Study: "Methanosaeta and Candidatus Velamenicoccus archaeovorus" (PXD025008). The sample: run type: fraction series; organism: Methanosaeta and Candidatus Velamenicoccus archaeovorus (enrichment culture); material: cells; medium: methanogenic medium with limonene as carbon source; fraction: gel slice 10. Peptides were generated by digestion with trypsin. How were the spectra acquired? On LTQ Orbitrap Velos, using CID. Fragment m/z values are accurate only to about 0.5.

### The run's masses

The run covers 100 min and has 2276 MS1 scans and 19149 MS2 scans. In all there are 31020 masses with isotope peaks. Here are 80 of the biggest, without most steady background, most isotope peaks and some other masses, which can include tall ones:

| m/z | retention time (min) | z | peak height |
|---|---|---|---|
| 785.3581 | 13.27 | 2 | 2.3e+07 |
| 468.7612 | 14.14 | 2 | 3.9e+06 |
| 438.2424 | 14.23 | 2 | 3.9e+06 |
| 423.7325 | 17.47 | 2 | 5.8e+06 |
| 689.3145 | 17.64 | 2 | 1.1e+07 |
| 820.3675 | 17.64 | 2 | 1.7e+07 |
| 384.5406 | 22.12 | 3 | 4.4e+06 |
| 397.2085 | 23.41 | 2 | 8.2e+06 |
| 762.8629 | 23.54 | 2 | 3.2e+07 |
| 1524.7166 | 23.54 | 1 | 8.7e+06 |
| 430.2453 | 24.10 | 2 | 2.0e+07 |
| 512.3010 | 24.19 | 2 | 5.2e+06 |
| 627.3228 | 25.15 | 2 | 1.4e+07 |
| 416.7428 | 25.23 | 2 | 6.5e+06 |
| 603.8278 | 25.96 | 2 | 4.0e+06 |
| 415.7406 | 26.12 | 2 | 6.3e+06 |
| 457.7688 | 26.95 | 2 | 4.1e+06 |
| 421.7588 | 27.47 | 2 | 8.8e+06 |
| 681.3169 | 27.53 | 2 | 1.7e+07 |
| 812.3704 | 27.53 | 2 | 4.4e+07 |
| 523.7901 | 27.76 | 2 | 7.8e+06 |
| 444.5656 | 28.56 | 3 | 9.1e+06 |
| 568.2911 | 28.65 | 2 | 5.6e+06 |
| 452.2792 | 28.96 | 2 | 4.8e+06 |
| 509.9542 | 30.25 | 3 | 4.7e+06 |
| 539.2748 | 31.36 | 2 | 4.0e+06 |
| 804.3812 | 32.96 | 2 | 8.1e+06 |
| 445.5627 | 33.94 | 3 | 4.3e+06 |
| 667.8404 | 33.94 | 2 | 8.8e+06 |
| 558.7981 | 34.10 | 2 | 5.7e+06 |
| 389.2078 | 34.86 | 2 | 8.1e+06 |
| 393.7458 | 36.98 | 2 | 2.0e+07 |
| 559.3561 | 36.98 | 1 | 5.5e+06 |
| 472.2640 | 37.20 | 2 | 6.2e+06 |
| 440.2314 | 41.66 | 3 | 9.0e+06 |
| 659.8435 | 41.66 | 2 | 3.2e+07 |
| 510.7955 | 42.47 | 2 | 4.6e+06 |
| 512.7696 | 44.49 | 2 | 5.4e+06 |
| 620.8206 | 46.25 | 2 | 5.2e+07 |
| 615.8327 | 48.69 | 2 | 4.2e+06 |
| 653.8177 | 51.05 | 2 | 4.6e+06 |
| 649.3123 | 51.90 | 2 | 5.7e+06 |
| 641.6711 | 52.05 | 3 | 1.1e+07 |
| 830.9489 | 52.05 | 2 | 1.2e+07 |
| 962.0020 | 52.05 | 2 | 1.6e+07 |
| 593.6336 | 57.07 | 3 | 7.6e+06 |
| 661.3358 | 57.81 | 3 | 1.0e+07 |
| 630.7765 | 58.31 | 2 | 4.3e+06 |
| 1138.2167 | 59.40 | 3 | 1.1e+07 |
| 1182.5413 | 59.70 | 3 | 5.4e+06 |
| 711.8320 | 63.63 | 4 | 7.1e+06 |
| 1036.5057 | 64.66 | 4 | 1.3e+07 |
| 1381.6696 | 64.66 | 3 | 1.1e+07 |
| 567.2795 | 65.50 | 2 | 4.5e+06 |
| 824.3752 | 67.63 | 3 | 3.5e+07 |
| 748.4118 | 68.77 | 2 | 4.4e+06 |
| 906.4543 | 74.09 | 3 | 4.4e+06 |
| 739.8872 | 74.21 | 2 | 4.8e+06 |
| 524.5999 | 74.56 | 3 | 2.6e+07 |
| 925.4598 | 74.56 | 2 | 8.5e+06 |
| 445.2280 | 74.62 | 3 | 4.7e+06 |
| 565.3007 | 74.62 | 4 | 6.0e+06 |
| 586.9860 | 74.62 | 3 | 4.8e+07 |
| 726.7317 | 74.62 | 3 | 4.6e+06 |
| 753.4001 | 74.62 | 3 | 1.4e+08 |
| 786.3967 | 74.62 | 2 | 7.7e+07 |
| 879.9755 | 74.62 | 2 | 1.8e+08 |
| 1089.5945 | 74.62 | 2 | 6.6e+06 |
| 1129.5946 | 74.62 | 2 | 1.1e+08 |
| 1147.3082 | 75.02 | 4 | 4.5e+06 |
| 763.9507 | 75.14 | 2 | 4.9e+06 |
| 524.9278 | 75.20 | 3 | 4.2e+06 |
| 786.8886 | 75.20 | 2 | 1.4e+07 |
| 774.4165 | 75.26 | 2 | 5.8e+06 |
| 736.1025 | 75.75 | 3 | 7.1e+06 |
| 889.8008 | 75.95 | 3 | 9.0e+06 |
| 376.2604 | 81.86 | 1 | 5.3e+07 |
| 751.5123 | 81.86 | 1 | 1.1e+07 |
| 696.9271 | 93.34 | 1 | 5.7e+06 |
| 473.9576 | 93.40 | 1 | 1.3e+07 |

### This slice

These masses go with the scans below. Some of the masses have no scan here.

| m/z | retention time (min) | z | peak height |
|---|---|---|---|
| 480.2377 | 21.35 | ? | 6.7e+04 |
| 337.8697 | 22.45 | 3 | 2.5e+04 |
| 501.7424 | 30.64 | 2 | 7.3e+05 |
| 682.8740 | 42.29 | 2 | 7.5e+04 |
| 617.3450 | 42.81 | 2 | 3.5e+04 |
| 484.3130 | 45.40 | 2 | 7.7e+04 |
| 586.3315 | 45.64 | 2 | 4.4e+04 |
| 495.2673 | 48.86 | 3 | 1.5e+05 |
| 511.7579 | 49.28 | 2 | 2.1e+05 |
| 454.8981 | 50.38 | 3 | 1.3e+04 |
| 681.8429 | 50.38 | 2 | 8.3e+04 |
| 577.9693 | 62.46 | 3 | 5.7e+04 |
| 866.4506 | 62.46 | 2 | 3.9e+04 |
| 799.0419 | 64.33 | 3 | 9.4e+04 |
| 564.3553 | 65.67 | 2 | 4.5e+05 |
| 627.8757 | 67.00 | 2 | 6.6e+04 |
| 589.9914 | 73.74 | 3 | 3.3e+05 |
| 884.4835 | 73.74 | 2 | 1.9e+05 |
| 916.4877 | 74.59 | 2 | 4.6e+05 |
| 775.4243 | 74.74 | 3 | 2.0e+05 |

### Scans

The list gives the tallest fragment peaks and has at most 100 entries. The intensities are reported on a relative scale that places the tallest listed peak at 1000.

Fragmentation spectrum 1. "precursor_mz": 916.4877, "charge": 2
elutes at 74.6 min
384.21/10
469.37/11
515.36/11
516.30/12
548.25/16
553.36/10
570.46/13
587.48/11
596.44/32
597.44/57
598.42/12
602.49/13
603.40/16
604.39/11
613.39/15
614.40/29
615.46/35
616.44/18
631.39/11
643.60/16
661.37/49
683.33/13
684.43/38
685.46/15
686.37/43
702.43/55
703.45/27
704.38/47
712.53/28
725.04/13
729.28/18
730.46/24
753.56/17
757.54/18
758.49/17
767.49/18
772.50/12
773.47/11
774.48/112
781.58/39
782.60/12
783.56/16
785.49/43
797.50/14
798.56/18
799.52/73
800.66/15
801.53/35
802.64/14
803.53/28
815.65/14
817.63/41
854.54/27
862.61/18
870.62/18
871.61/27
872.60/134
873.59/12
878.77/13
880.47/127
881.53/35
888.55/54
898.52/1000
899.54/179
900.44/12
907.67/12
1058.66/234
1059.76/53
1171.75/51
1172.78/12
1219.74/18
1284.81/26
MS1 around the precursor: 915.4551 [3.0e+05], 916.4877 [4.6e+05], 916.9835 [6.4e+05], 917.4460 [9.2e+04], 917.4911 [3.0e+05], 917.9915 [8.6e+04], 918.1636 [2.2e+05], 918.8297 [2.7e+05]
Top candidate: DFDAVIIPGGYAPDILR
Reliability: 90%
Fragment matches:
  684.43 y6
  1058.66 y10
  1171.75 y11
  1284.81 y12
  785.49 y15^2+
  661.37 b6
  774.48 b7
  871.61 b8
  596.44 y5-NH3
  854.54 b8-NH3
  685.46 y6 13C
  1059.76 y10 13C
  1172.78 y11 13C

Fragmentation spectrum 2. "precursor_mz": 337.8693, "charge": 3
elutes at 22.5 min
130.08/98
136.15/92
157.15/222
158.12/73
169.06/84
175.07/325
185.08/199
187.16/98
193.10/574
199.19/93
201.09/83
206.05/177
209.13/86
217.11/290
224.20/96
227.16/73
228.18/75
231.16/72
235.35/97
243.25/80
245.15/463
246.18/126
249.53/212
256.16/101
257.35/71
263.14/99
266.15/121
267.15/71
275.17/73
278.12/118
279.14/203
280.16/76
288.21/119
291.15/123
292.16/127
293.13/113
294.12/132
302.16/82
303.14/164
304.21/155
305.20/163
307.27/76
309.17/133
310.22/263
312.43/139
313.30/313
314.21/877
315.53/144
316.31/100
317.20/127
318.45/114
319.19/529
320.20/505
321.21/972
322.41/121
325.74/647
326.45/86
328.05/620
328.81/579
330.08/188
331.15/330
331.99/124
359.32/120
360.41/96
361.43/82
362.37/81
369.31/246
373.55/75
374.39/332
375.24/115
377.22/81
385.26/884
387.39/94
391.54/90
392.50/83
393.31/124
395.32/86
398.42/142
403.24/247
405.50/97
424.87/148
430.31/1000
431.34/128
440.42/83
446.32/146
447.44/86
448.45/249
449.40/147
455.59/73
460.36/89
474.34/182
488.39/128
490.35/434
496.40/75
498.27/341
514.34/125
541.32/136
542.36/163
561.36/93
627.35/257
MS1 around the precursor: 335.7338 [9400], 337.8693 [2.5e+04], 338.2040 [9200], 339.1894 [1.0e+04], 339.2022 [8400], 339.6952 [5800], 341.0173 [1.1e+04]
Top candidate: RVLEEPLR
Reliability: 80%
Other contenders: other 20%
Fragment matches:
  175.07 y1
  288.21 y2
  385.26 y3
  193.10 y3^2+
  514.34 y4
  256.16 b2
  369.31 b3
  498.27 b4
  627.35 b5
  314.21 b5^2+
  157.15 y1-H2O
  228.18 a2

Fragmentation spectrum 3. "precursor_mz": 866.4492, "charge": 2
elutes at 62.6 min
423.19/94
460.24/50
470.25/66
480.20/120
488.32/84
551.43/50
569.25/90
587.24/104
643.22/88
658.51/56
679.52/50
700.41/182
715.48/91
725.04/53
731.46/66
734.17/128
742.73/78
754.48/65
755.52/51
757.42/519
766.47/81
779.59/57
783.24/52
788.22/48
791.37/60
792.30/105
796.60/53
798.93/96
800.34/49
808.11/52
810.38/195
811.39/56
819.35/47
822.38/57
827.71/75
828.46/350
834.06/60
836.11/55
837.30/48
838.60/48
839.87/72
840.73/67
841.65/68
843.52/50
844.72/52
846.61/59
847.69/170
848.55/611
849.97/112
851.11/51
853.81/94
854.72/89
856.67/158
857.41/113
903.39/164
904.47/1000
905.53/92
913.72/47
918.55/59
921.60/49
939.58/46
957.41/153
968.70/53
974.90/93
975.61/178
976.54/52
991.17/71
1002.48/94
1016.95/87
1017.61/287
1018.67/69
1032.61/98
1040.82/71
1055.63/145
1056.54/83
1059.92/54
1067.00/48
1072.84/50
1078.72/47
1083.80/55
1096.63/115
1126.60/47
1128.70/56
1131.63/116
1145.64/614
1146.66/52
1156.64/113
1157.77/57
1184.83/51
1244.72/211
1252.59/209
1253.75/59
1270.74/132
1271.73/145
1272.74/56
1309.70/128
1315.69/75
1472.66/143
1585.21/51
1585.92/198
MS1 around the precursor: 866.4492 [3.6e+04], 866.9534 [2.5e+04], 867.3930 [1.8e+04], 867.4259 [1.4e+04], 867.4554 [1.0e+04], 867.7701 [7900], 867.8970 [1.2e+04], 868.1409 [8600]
Top candidate: VTTDAVQIFGGYGYIK
Reliability: 99%
Fragment matches:
  423.19 y3
  480.20 y4
  700.41 y6
  757.42 y7
  904.47 y8
  1017.61 y9
  1145.64 y10
  1244.72 y11
  1315.69 y12
  658.51 y12^2+
  766.47 y14^2+
  488.32 b5
  587.24 b6
  715.48 b7
  828.46 b8
  975.61 b9
  1032.61 b10
  1252.59 b12
  1309.70 b13
  1472.66 b14
  1585.92 b15
  1128.70 y10-NH3
  470.25 b5-H2O
  569.25 b6-H2O
  810.38 b8-H2O
  460.24 a5
  857.41 precursor-H2O^2+
  905.53 y8 13C
  976.54 b9 13C
  1018.67 y9 13C
  1146.66 y10 13C
  1253.75 b12 13C

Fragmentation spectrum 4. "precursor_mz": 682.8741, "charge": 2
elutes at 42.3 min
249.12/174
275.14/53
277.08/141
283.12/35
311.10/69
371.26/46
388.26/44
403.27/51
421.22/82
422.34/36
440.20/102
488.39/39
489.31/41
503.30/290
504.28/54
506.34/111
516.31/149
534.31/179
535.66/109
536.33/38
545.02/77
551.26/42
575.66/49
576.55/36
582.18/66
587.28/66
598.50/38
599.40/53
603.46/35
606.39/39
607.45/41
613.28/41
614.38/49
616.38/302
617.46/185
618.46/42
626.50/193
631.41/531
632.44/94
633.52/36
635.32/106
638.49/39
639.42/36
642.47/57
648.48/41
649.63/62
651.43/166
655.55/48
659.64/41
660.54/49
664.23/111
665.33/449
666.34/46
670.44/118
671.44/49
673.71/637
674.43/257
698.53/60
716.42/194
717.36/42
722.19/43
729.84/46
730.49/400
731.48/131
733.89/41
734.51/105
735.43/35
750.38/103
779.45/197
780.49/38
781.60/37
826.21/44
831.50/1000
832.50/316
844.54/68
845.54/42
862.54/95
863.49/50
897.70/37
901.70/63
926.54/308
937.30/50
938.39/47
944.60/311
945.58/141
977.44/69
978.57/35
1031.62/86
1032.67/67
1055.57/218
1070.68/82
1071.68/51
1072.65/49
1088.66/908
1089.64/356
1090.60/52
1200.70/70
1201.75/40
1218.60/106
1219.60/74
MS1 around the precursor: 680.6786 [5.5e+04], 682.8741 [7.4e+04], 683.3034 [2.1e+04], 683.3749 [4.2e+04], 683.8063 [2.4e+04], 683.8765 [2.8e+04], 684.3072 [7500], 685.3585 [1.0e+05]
Top candidate: LYGSLTVQDIQK
Reliability: 99%
Fragment matches:
  275.14 y2
  388.26 y3
  503.30 y4
  631.41 y5
  730.49 y6
  831.50 y7
  944.60 y8
  1031.62 y9
  1088.66 y10
  626.50 y11^2+
  277.08 b2
  421.22 b4
  534.31 b5
  635.32 b6
  734.51 b7
  862.54 b8
  977.44 b9
  1218.60 b11
  371.26 y3-NH3
  614.38 y5-NH3
  1070.68 y10-H2O
  403.27 b4-H2O
  516.31 b5-H2O
  716.42 b7-H2O
  844.54 b8-H2O
  1200.70 b11-H2O
  249.12 a2
  506.34 a5
  673.71 precursor-H2O^2+
  504.28 y4 13C
  632.44 y5 13C
  717.36 b7-H2O 13C
  731.48 y6 13C
  735.43 b7 13C
  832.50 y7 13C
  863.49 b8 13C
  945.58 y8 13C
  978.57 b9 13C
  1032.67 y9 13C
  1089.64 y10 13C
  1219.60 b11 13C

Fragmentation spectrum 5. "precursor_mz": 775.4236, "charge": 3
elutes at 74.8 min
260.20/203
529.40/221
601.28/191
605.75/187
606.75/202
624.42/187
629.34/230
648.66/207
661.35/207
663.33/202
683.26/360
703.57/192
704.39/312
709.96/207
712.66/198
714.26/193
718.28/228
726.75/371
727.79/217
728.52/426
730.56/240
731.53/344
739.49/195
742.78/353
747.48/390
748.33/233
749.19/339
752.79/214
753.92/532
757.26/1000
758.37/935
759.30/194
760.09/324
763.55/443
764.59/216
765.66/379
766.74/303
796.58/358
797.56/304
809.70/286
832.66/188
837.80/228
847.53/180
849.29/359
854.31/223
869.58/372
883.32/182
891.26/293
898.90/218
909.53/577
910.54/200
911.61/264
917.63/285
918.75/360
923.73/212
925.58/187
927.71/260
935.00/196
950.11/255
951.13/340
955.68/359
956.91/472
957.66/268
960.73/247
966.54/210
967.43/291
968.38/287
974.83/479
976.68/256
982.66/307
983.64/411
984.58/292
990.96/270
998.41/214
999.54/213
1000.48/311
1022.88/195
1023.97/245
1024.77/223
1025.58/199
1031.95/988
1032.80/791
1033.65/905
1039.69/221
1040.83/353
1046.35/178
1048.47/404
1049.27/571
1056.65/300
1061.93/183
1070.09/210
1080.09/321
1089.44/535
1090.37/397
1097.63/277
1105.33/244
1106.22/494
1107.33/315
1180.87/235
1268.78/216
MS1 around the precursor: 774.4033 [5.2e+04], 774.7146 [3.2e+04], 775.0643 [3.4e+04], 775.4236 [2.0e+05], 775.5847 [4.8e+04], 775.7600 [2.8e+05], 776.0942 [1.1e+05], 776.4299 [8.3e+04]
Top candidate: RAAAIAELIEETFDQHGLVLK
Reliability: 90%
Fragment matches:
  260.20 y2
  529.40 y5
  1056.65 y9
  1049.27 y19^2+
  683.26 b7
  796.58 b8
  1268.78 b12
  898.90 b16^2+
  983.64 b18^2+
  1089.44 b20^2+
  909.53 y8 or b9

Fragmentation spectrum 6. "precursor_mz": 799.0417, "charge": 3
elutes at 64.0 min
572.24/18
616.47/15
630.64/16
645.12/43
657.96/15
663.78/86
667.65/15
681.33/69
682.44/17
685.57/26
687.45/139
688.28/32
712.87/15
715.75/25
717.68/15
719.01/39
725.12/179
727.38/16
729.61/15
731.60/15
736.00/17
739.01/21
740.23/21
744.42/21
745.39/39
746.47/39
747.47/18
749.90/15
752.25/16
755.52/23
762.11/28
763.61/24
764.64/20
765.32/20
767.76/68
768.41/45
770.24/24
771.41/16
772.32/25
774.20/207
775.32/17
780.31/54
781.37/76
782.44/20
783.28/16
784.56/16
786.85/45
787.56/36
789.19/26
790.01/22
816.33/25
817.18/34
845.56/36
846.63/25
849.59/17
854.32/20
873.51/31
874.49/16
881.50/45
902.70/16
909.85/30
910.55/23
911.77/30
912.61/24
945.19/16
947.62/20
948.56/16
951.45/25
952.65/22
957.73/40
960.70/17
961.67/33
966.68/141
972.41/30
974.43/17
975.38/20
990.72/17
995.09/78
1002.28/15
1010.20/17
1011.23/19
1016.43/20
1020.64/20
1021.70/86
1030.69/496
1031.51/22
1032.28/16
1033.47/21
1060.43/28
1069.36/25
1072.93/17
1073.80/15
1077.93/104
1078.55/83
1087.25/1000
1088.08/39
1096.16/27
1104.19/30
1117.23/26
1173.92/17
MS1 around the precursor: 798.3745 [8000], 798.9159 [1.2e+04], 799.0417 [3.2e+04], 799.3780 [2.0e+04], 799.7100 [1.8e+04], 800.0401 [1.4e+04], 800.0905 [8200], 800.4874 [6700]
Top candidate: EEKEESKEAAEESGVEGLGALFG
Reliability: 99%
Fragment matches:
  1060.43 b9
  966.68 b18^2+
  663.78 b19^3+
  1030.69 b20^2+
  687.45 b20^3+
  1087.25 b21^2+
  725.12 b21^3+
  774.20 b22^3+
  1021.70 b20-H2O^2+
  1077.93 b21-H2O^2+

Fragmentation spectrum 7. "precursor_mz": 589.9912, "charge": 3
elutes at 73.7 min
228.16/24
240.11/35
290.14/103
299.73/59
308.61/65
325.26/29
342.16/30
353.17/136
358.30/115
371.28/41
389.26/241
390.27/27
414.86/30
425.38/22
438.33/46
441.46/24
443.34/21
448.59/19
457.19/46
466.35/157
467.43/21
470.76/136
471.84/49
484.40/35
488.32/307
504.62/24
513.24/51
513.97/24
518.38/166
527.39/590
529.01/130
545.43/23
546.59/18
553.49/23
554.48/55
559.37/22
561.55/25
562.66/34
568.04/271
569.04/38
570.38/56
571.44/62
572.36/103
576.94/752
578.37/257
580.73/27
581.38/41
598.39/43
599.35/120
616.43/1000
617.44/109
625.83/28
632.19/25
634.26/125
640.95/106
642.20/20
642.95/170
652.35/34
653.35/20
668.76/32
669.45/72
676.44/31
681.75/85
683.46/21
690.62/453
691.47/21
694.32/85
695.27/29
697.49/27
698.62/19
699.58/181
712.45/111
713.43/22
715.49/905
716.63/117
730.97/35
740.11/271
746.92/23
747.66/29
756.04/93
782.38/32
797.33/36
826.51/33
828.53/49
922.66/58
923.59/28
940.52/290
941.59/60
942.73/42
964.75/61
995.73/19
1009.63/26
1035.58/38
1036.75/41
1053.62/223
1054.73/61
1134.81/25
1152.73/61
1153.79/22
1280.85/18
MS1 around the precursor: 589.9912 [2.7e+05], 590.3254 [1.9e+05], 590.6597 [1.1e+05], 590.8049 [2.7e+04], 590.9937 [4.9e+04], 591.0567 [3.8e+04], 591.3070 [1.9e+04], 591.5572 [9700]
Top candidate: EQIIDINNLVQVVDR
Reliability: 99%
Fragment matches:
  290.14 y2
  389.26 y3
  488.32 y4
  616.43 y5
  715.49 y6
  358.30 y6^2+
  828.53 y7
  414.86 y7^2+
  529.01 y9^2+
  642.95 y11^2+
  699.58 y12^2+
  756.04 y13^2+
  484.40 b4
  599.35 b5
  712.45 b6
  826.51 b7
  940.52 b8
  470.76 b8^2+
  1053.62 b9
  527.39 b9^2+
  576.94 b10^2+
  1280.85 b11
  640.95 b11^2+
  690.62 b12^2+
  740.11 b13^2+
  598.39 y5-H2O
  697.49 y6-H2O
  240.11 b2-H2O
  353.17 b3-H2O
  466.35 b4-H2O
  581.38 b5-H2O
  1035.58 b9-H2O
  518.38 b9-H2O^2+
  568.04 b10-H2O^2+
  390.27 y3 13C
  467.43 b4-H2O 13C
  617.44 y5 13C
  713.43 b6 13C
  716.63 y6 13C
  941.59 b8 13C
  1054.73 b9 13C

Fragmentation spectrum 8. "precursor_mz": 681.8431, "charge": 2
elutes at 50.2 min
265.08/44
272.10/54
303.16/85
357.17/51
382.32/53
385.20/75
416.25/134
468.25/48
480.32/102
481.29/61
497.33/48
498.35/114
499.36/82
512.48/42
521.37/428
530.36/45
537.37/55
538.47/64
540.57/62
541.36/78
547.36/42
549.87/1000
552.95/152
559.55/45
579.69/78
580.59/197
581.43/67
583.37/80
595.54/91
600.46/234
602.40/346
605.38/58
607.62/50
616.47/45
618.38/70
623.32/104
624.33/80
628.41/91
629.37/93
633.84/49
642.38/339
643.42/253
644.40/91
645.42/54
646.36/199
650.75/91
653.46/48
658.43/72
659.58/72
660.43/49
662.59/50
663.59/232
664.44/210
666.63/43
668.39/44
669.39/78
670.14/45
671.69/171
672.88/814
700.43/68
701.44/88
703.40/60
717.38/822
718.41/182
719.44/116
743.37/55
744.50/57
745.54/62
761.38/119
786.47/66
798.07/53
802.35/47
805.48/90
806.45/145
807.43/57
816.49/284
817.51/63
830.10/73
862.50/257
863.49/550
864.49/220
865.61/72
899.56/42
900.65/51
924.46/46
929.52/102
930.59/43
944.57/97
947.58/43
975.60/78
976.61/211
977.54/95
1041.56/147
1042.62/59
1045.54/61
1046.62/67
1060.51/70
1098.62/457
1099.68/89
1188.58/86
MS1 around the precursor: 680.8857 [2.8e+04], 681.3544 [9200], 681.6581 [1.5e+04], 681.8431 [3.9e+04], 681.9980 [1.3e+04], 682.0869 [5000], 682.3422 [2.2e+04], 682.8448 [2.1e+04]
Top candidate: YTGPQVDWLQR
Reliability: 99%
Fragment matches:
  303.16 y2
  416.25 y3
  602.40 y4
  717.38 y5
  816.49 y6
  944.57 y7
  1041.56 y8
  521.37 y8^2+
  1098.62 y9
  549.87 y9^2+
  600.46 y10^2+
  265.08 b2
  547.36 b5
  646.36 b6
  761.38 b7
  947.58 b8
  1060.51 b9
  1188.58 b10
  700.43 y5-NH3
  628.41 b6-H2O
  629.37 b6-NH3
  743.37 b7-H2O
  929.52 b8-H2O
  618.38 a6
  672.88 precursor-H2O^2+
  718.41 y5 13C
  817.51 y6 13C
  930.59 b8-H2O 13C
  1099.68 y9 13C

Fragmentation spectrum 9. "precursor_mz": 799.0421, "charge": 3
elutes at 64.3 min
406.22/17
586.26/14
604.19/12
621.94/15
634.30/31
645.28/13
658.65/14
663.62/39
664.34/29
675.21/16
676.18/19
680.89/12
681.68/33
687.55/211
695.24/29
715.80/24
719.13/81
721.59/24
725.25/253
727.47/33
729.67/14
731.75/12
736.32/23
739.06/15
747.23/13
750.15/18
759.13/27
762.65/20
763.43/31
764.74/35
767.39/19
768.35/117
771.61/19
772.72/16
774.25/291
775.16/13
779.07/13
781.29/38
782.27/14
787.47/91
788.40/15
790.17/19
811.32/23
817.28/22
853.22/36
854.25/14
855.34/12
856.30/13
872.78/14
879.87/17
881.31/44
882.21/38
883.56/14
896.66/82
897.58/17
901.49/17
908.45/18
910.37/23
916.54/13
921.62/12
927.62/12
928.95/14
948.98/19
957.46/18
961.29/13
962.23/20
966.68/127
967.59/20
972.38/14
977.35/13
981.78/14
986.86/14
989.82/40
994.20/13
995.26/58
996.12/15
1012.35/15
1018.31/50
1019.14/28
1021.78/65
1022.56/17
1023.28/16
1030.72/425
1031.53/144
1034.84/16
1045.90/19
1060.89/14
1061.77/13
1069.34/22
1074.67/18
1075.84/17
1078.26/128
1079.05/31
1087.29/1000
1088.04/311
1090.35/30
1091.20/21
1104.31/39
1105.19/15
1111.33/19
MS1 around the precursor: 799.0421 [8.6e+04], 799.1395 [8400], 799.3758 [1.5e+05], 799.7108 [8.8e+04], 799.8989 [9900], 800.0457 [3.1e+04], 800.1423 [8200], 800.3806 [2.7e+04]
Same precursor as scan 6 and at about the same time. Recurring here: scan 6's b18^2+, b20^2+, b20^3+, b21^2+, b21^3+ and b22^3+.
Top candidate: EEKEESKEAAEESGVEGLGALFG
Reliability: 99%
Fragment matches:
  634.30 y7
  763.43 y8
  881.31 b16^2+
  966.68 b18^2+
  1030.72 b20^2+
  687.55 b20^3+
  1087.29 b21^2+
  725.25 b21^3+
  774.25 b22^3+
  1078.26 b21-H2O^2+
  719.13 b21-H2O^3+

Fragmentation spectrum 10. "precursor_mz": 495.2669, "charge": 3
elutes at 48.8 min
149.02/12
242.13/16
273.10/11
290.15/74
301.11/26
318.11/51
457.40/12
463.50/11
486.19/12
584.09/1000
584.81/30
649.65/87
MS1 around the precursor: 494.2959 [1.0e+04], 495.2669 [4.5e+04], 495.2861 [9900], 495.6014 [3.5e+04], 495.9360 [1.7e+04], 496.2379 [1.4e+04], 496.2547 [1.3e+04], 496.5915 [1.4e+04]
Top candidate: WMPANIWKPNVK
Reliability: 90%
Fragment matches:
  584.09 y10^2+
  649.65 y11^2+
  318.11 b2
  486.19 b4
  290.15 a2

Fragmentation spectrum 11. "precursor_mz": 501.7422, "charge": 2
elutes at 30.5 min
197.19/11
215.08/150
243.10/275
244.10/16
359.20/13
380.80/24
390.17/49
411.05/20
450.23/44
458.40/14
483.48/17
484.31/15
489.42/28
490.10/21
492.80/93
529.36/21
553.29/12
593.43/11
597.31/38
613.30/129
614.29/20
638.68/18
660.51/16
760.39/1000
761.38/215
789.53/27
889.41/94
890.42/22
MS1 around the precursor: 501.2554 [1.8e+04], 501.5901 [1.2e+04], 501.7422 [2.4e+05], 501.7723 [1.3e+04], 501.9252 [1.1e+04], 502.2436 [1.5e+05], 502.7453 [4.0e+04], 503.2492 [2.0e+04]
Top candidate: IEFYSSEK
Reliability: 99%
Fragment matches:
  450.23 y4
  613.30 y5
  760.39 y6
  380.80 y6^2+
  889.41 y7
  243.10 b2
  390.17 b3
  553.29 b4
  215.08 a2
  492.80 precursor-H2O^2+
  614.29 y5 13C
  761.38 y6 13C
  890.42 y7 13C

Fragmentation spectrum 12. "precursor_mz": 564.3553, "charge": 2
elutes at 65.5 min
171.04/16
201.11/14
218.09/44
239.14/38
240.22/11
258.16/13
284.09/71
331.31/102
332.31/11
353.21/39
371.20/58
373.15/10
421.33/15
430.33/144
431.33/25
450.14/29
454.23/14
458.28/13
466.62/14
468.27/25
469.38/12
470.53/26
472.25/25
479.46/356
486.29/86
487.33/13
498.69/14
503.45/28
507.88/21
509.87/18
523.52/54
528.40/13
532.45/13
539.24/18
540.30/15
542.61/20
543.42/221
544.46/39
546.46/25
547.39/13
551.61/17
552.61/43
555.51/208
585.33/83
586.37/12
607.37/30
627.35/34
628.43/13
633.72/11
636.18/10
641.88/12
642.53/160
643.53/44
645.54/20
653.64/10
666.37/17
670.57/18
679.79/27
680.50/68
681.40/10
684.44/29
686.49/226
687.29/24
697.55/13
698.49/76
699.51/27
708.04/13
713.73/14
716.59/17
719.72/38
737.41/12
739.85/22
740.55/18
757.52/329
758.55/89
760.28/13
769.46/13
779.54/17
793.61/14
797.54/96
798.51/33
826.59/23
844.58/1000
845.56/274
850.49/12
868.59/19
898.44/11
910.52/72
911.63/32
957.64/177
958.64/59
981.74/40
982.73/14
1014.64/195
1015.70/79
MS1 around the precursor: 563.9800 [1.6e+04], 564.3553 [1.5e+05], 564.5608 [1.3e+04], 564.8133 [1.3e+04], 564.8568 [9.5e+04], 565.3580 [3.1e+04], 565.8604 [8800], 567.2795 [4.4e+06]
Top candidate: LGISDVIVLAK
Reliability: 99%
Fragment matches:
  218.09 y2
  331.31 y3
  430.33 y4
  543.42 y5
  642.53 y6
  757.52 y7
  844.58 y8
  957.64 y9
  479.46 y9^2+
  1014.64 y10
  507.88 y10^2+
  284.09 b3
  371.20 b4
  486.29 b5
  585.33 b6
  698.49 b7
  797.54 b8
  910.52 b9
  981.74 b10
  826.59 y8-H2O
  353.21 b4-H2O
  468.27 b5-H2O
  680.50 b7-H2O
  555.51 precursor-H2O^2+
  431.33 y4 13C
  487.33 b5 13C
  544.46 y5 13C
  586.37 b6 13C
  643.53 y6 13C
  681.40 b7-H2O 13C
  699.51 b7 13C
  758.55 y7 13C
  798.51 b8 13C
  845.56 y8 13C
  911.63 b9 13C
  958.64 y9 13C
  982.73 b10 13C
  1015.70 y10 13C

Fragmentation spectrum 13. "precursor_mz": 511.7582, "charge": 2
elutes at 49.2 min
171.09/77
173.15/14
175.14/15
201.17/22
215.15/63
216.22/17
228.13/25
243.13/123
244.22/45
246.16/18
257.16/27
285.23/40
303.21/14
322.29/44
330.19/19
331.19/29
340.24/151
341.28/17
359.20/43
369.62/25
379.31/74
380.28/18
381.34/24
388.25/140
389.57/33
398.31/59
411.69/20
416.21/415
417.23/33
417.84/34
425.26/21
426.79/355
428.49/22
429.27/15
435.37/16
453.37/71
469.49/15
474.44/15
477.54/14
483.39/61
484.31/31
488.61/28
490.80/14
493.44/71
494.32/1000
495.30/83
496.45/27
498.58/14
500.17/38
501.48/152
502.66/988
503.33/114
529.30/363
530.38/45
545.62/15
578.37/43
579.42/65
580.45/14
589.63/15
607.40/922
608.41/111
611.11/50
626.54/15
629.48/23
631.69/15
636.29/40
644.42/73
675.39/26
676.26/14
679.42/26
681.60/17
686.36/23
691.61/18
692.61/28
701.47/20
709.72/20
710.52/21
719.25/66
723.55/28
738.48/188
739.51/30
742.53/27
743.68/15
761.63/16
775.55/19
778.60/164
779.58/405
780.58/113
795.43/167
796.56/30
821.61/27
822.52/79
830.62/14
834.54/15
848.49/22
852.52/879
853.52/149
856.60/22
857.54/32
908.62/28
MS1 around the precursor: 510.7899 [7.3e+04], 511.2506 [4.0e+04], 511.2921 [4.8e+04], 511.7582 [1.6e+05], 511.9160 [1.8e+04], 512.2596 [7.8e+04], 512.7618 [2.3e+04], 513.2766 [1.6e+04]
Top candidate: GLGGMLN(+0.98)GFR
Reliability: 99%
Fragment matches:
  322.29 y2
  379.31 y3
  494.32 y4
  607.40 y5
  738.48 y6
  795.43 y7
  852.52 y8
  426.79 y8^2+
  171.09 b2
  228.13 b3
  285.23 b4
  416.21 b5
  529.30 b6
  644.42 b7
  848.49 b9
  257.16 a4
  388.25 a5
  502.66 precursor-H2O^2+
  380.28 y3 13C
  417.23 b5 13C
  495.30 y4 13C
  530.38 b6 13C
  608.41 y5 13C
  739.51 y6 13C
  796.56 y7 13C
  853.52 y8 13C

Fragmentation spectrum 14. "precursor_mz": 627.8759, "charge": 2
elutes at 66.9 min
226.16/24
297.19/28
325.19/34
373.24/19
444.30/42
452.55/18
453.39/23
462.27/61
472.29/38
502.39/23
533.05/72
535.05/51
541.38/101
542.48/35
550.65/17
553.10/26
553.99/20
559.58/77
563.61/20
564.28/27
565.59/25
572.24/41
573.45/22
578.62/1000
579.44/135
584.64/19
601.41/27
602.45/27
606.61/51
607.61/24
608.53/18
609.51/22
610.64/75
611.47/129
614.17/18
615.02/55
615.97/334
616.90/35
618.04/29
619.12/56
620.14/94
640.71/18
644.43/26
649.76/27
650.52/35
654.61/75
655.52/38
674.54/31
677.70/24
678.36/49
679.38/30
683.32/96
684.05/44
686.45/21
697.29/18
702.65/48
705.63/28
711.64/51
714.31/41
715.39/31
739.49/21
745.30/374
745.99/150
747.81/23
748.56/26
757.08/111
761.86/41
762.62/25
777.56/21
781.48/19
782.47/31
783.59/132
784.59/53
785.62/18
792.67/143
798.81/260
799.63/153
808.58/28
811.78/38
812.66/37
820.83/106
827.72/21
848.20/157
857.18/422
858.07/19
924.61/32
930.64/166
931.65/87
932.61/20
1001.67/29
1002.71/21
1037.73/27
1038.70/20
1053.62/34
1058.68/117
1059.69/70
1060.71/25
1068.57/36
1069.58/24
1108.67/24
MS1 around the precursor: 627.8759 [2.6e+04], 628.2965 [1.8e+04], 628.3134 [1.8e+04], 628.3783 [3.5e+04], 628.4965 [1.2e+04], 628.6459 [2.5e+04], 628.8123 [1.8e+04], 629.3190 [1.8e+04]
Top candidate: VPGAFEIPLLAK
Reliability: 99%
Fragment matches:
  541.38 y5
  654.61 y6
  783.59 y7
  930.64 y8
  1001.67 y9
  1058.68 y10
  578.62 y11^2+
  325.19 b4
  472.29 b5
  601.41 b6
  924.61 b9
  1037.73 b10
  1108.67 b11
  226.16 a3
  297.19 a4
  686.45 a7
  542.48 y5 13C
  655.52 y6 13C
  784.59 y7 13C
  931.65 y8 13C
  1002.71 y9 13C
  1038.70 b10 13C
  1059.69 y10 13C

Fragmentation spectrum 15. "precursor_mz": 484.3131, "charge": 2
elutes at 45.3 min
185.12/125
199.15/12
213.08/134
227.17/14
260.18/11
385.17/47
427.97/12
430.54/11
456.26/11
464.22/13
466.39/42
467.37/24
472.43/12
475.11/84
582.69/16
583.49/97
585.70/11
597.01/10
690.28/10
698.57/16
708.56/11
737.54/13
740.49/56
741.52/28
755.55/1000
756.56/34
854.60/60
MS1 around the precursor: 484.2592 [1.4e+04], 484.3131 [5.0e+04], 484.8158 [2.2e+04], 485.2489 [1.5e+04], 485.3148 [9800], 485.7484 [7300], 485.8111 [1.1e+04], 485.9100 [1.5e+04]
Top candidate: IVGDPLILK
Reliability: 99%
Fragment matches:
  583.49 y5
  755.55 y7
  854.60 y8
  213.08 b2
  385.17 b4
  185.12 a2
  475.11 precursor-H2O^2+
  756.56 y7 13C

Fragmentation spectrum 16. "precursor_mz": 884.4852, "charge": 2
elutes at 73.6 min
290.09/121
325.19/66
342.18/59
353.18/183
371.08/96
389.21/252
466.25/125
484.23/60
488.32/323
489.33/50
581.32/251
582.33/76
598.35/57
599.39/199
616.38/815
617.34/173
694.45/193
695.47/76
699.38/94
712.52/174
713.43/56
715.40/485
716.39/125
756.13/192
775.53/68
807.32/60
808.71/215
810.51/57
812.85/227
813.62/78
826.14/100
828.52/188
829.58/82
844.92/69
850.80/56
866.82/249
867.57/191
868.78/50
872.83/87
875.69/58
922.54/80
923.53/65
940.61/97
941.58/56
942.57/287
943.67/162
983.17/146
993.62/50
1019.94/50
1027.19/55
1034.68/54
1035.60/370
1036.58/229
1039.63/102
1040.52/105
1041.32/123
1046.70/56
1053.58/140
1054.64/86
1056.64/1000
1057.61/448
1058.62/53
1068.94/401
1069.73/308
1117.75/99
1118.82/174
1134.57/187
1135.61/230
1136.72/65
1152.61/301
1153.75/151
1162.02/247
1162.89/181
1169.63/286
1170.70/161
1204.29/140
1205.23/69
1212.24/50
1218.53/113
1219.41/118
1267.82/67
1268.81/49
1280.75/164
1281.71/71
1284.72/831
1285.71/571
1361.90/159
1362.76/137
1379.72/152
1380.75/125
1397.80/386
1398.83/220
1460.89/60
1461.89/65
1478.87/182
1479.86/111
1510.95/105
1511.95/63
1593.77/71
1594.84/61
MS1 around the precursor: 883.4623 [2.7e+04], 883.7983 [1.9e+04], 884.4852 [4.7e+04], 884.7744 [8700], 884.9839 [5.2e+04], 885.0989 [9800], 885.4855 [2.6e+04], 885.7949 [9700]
Same neutral mass as scan 7, at another charge and at about the same time. Shared peaks include that scan's y2, y3, y4, y5, y6, y7, y12^2+ and y13^2+.
Top candidate: EQIIDINNLVQVVDR
Reliability: 99%
Fragment matches:
  290.09 y2
  389.21 y3
  488.32 y4
  616.38 y5
  715.40 y6
  828.52 y7
  942.57 y8
  1056.64 y9
  1169.63 y10
  1284.72 y11
  1397.80 y12
  699.38 y12^2+
  1510.95 y13
  756.13 y13^2+
  371.08 b3
  484.23 b4
  599.39 b5
  712.52 b6
  940.61 b8
  1053.58 b9
  1152.61 b10
  1280.75 b11
  1379.72 b12
  1478.87 b13
  1593.77 b14
  598.35 y5-H2O
  810.51 y7-H2O
  1039.63 y9-NH3
  1267.82 y11-NH3
  353.18 b3-H2O
  466.25 b4-H2O
  581.32 b5-H2O
  694.45 b6-H2O
  922.54 b8-H2O
  1035.60 b9-H2O
  1134.57 b10-H2O
  1135.61 b10-NH3
  1460.89 b13-H2O
  1461.89 b13-NH3
  875.69 precursor-H2O^2+
  489.33 y4 13C
  617.34 y5 13C
  713.43 b6 13C
  716.39 y6 13C
  829.58 y7 13C
  941.58 b8 13C
  943.67 y8 13C
  1054.64 b9 13C
  1057.61 y9 13C
  1136.72 b10-NH3 13C
  1153.75 b10 13C
  1170.70 y10 13C
  1268.81 y11-NH3 13C
  1281.71 b11 13C
  1285.71 y11 13C
  1398.83 y12 13C
  1479.86 b13 13C
  1511.95 y13 13C
  1594.84 b14 13C

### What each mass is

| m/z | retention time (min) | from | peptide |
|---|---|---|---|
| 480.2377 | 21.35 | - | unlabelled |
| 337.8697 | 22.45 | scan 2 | RVLEEPLR (uncertain) |
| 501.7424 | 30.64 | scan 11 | IEFYSSEK |
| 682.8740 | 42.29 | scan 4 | LYGSLTVQDIQK |
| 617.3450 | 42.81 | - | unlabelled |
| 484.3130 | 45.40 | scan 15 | IVGDPLILK |
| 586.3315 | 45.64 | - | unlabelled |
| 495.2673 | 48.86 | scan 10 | WMPANIWKPNVK |
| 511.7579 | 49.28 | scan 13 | GLGGMLN(+0.98)GFR |
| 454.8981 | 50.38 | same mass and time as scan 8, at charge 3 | YTGPQVDWLQR |
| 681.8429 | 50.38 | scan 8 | YTGPQVDWLQR |
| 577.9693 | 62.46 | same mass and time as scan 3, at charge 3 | VTTDAVQIFGGYGYIK |
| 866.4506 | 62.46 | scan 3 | VTTDAVQIFGGYGYIK |
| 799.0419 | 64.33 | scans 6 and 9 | EEKEESKEAAEESGVEGLGALFG |
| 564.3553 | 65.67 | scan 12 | LGISDVIVLAK |
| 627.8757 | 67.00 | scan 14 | VPGAFEIPLLAK |
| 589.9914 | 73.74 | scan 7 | EQIIDINNLVQVVDR |
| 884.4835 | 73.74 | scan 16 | EQIIDINNLVQVVDR |
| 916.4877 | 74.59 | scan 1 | DFDAVIIPGGYAPDILR |
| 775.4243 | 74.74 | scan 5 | RAAAIAELIEETFDQHGLVLK |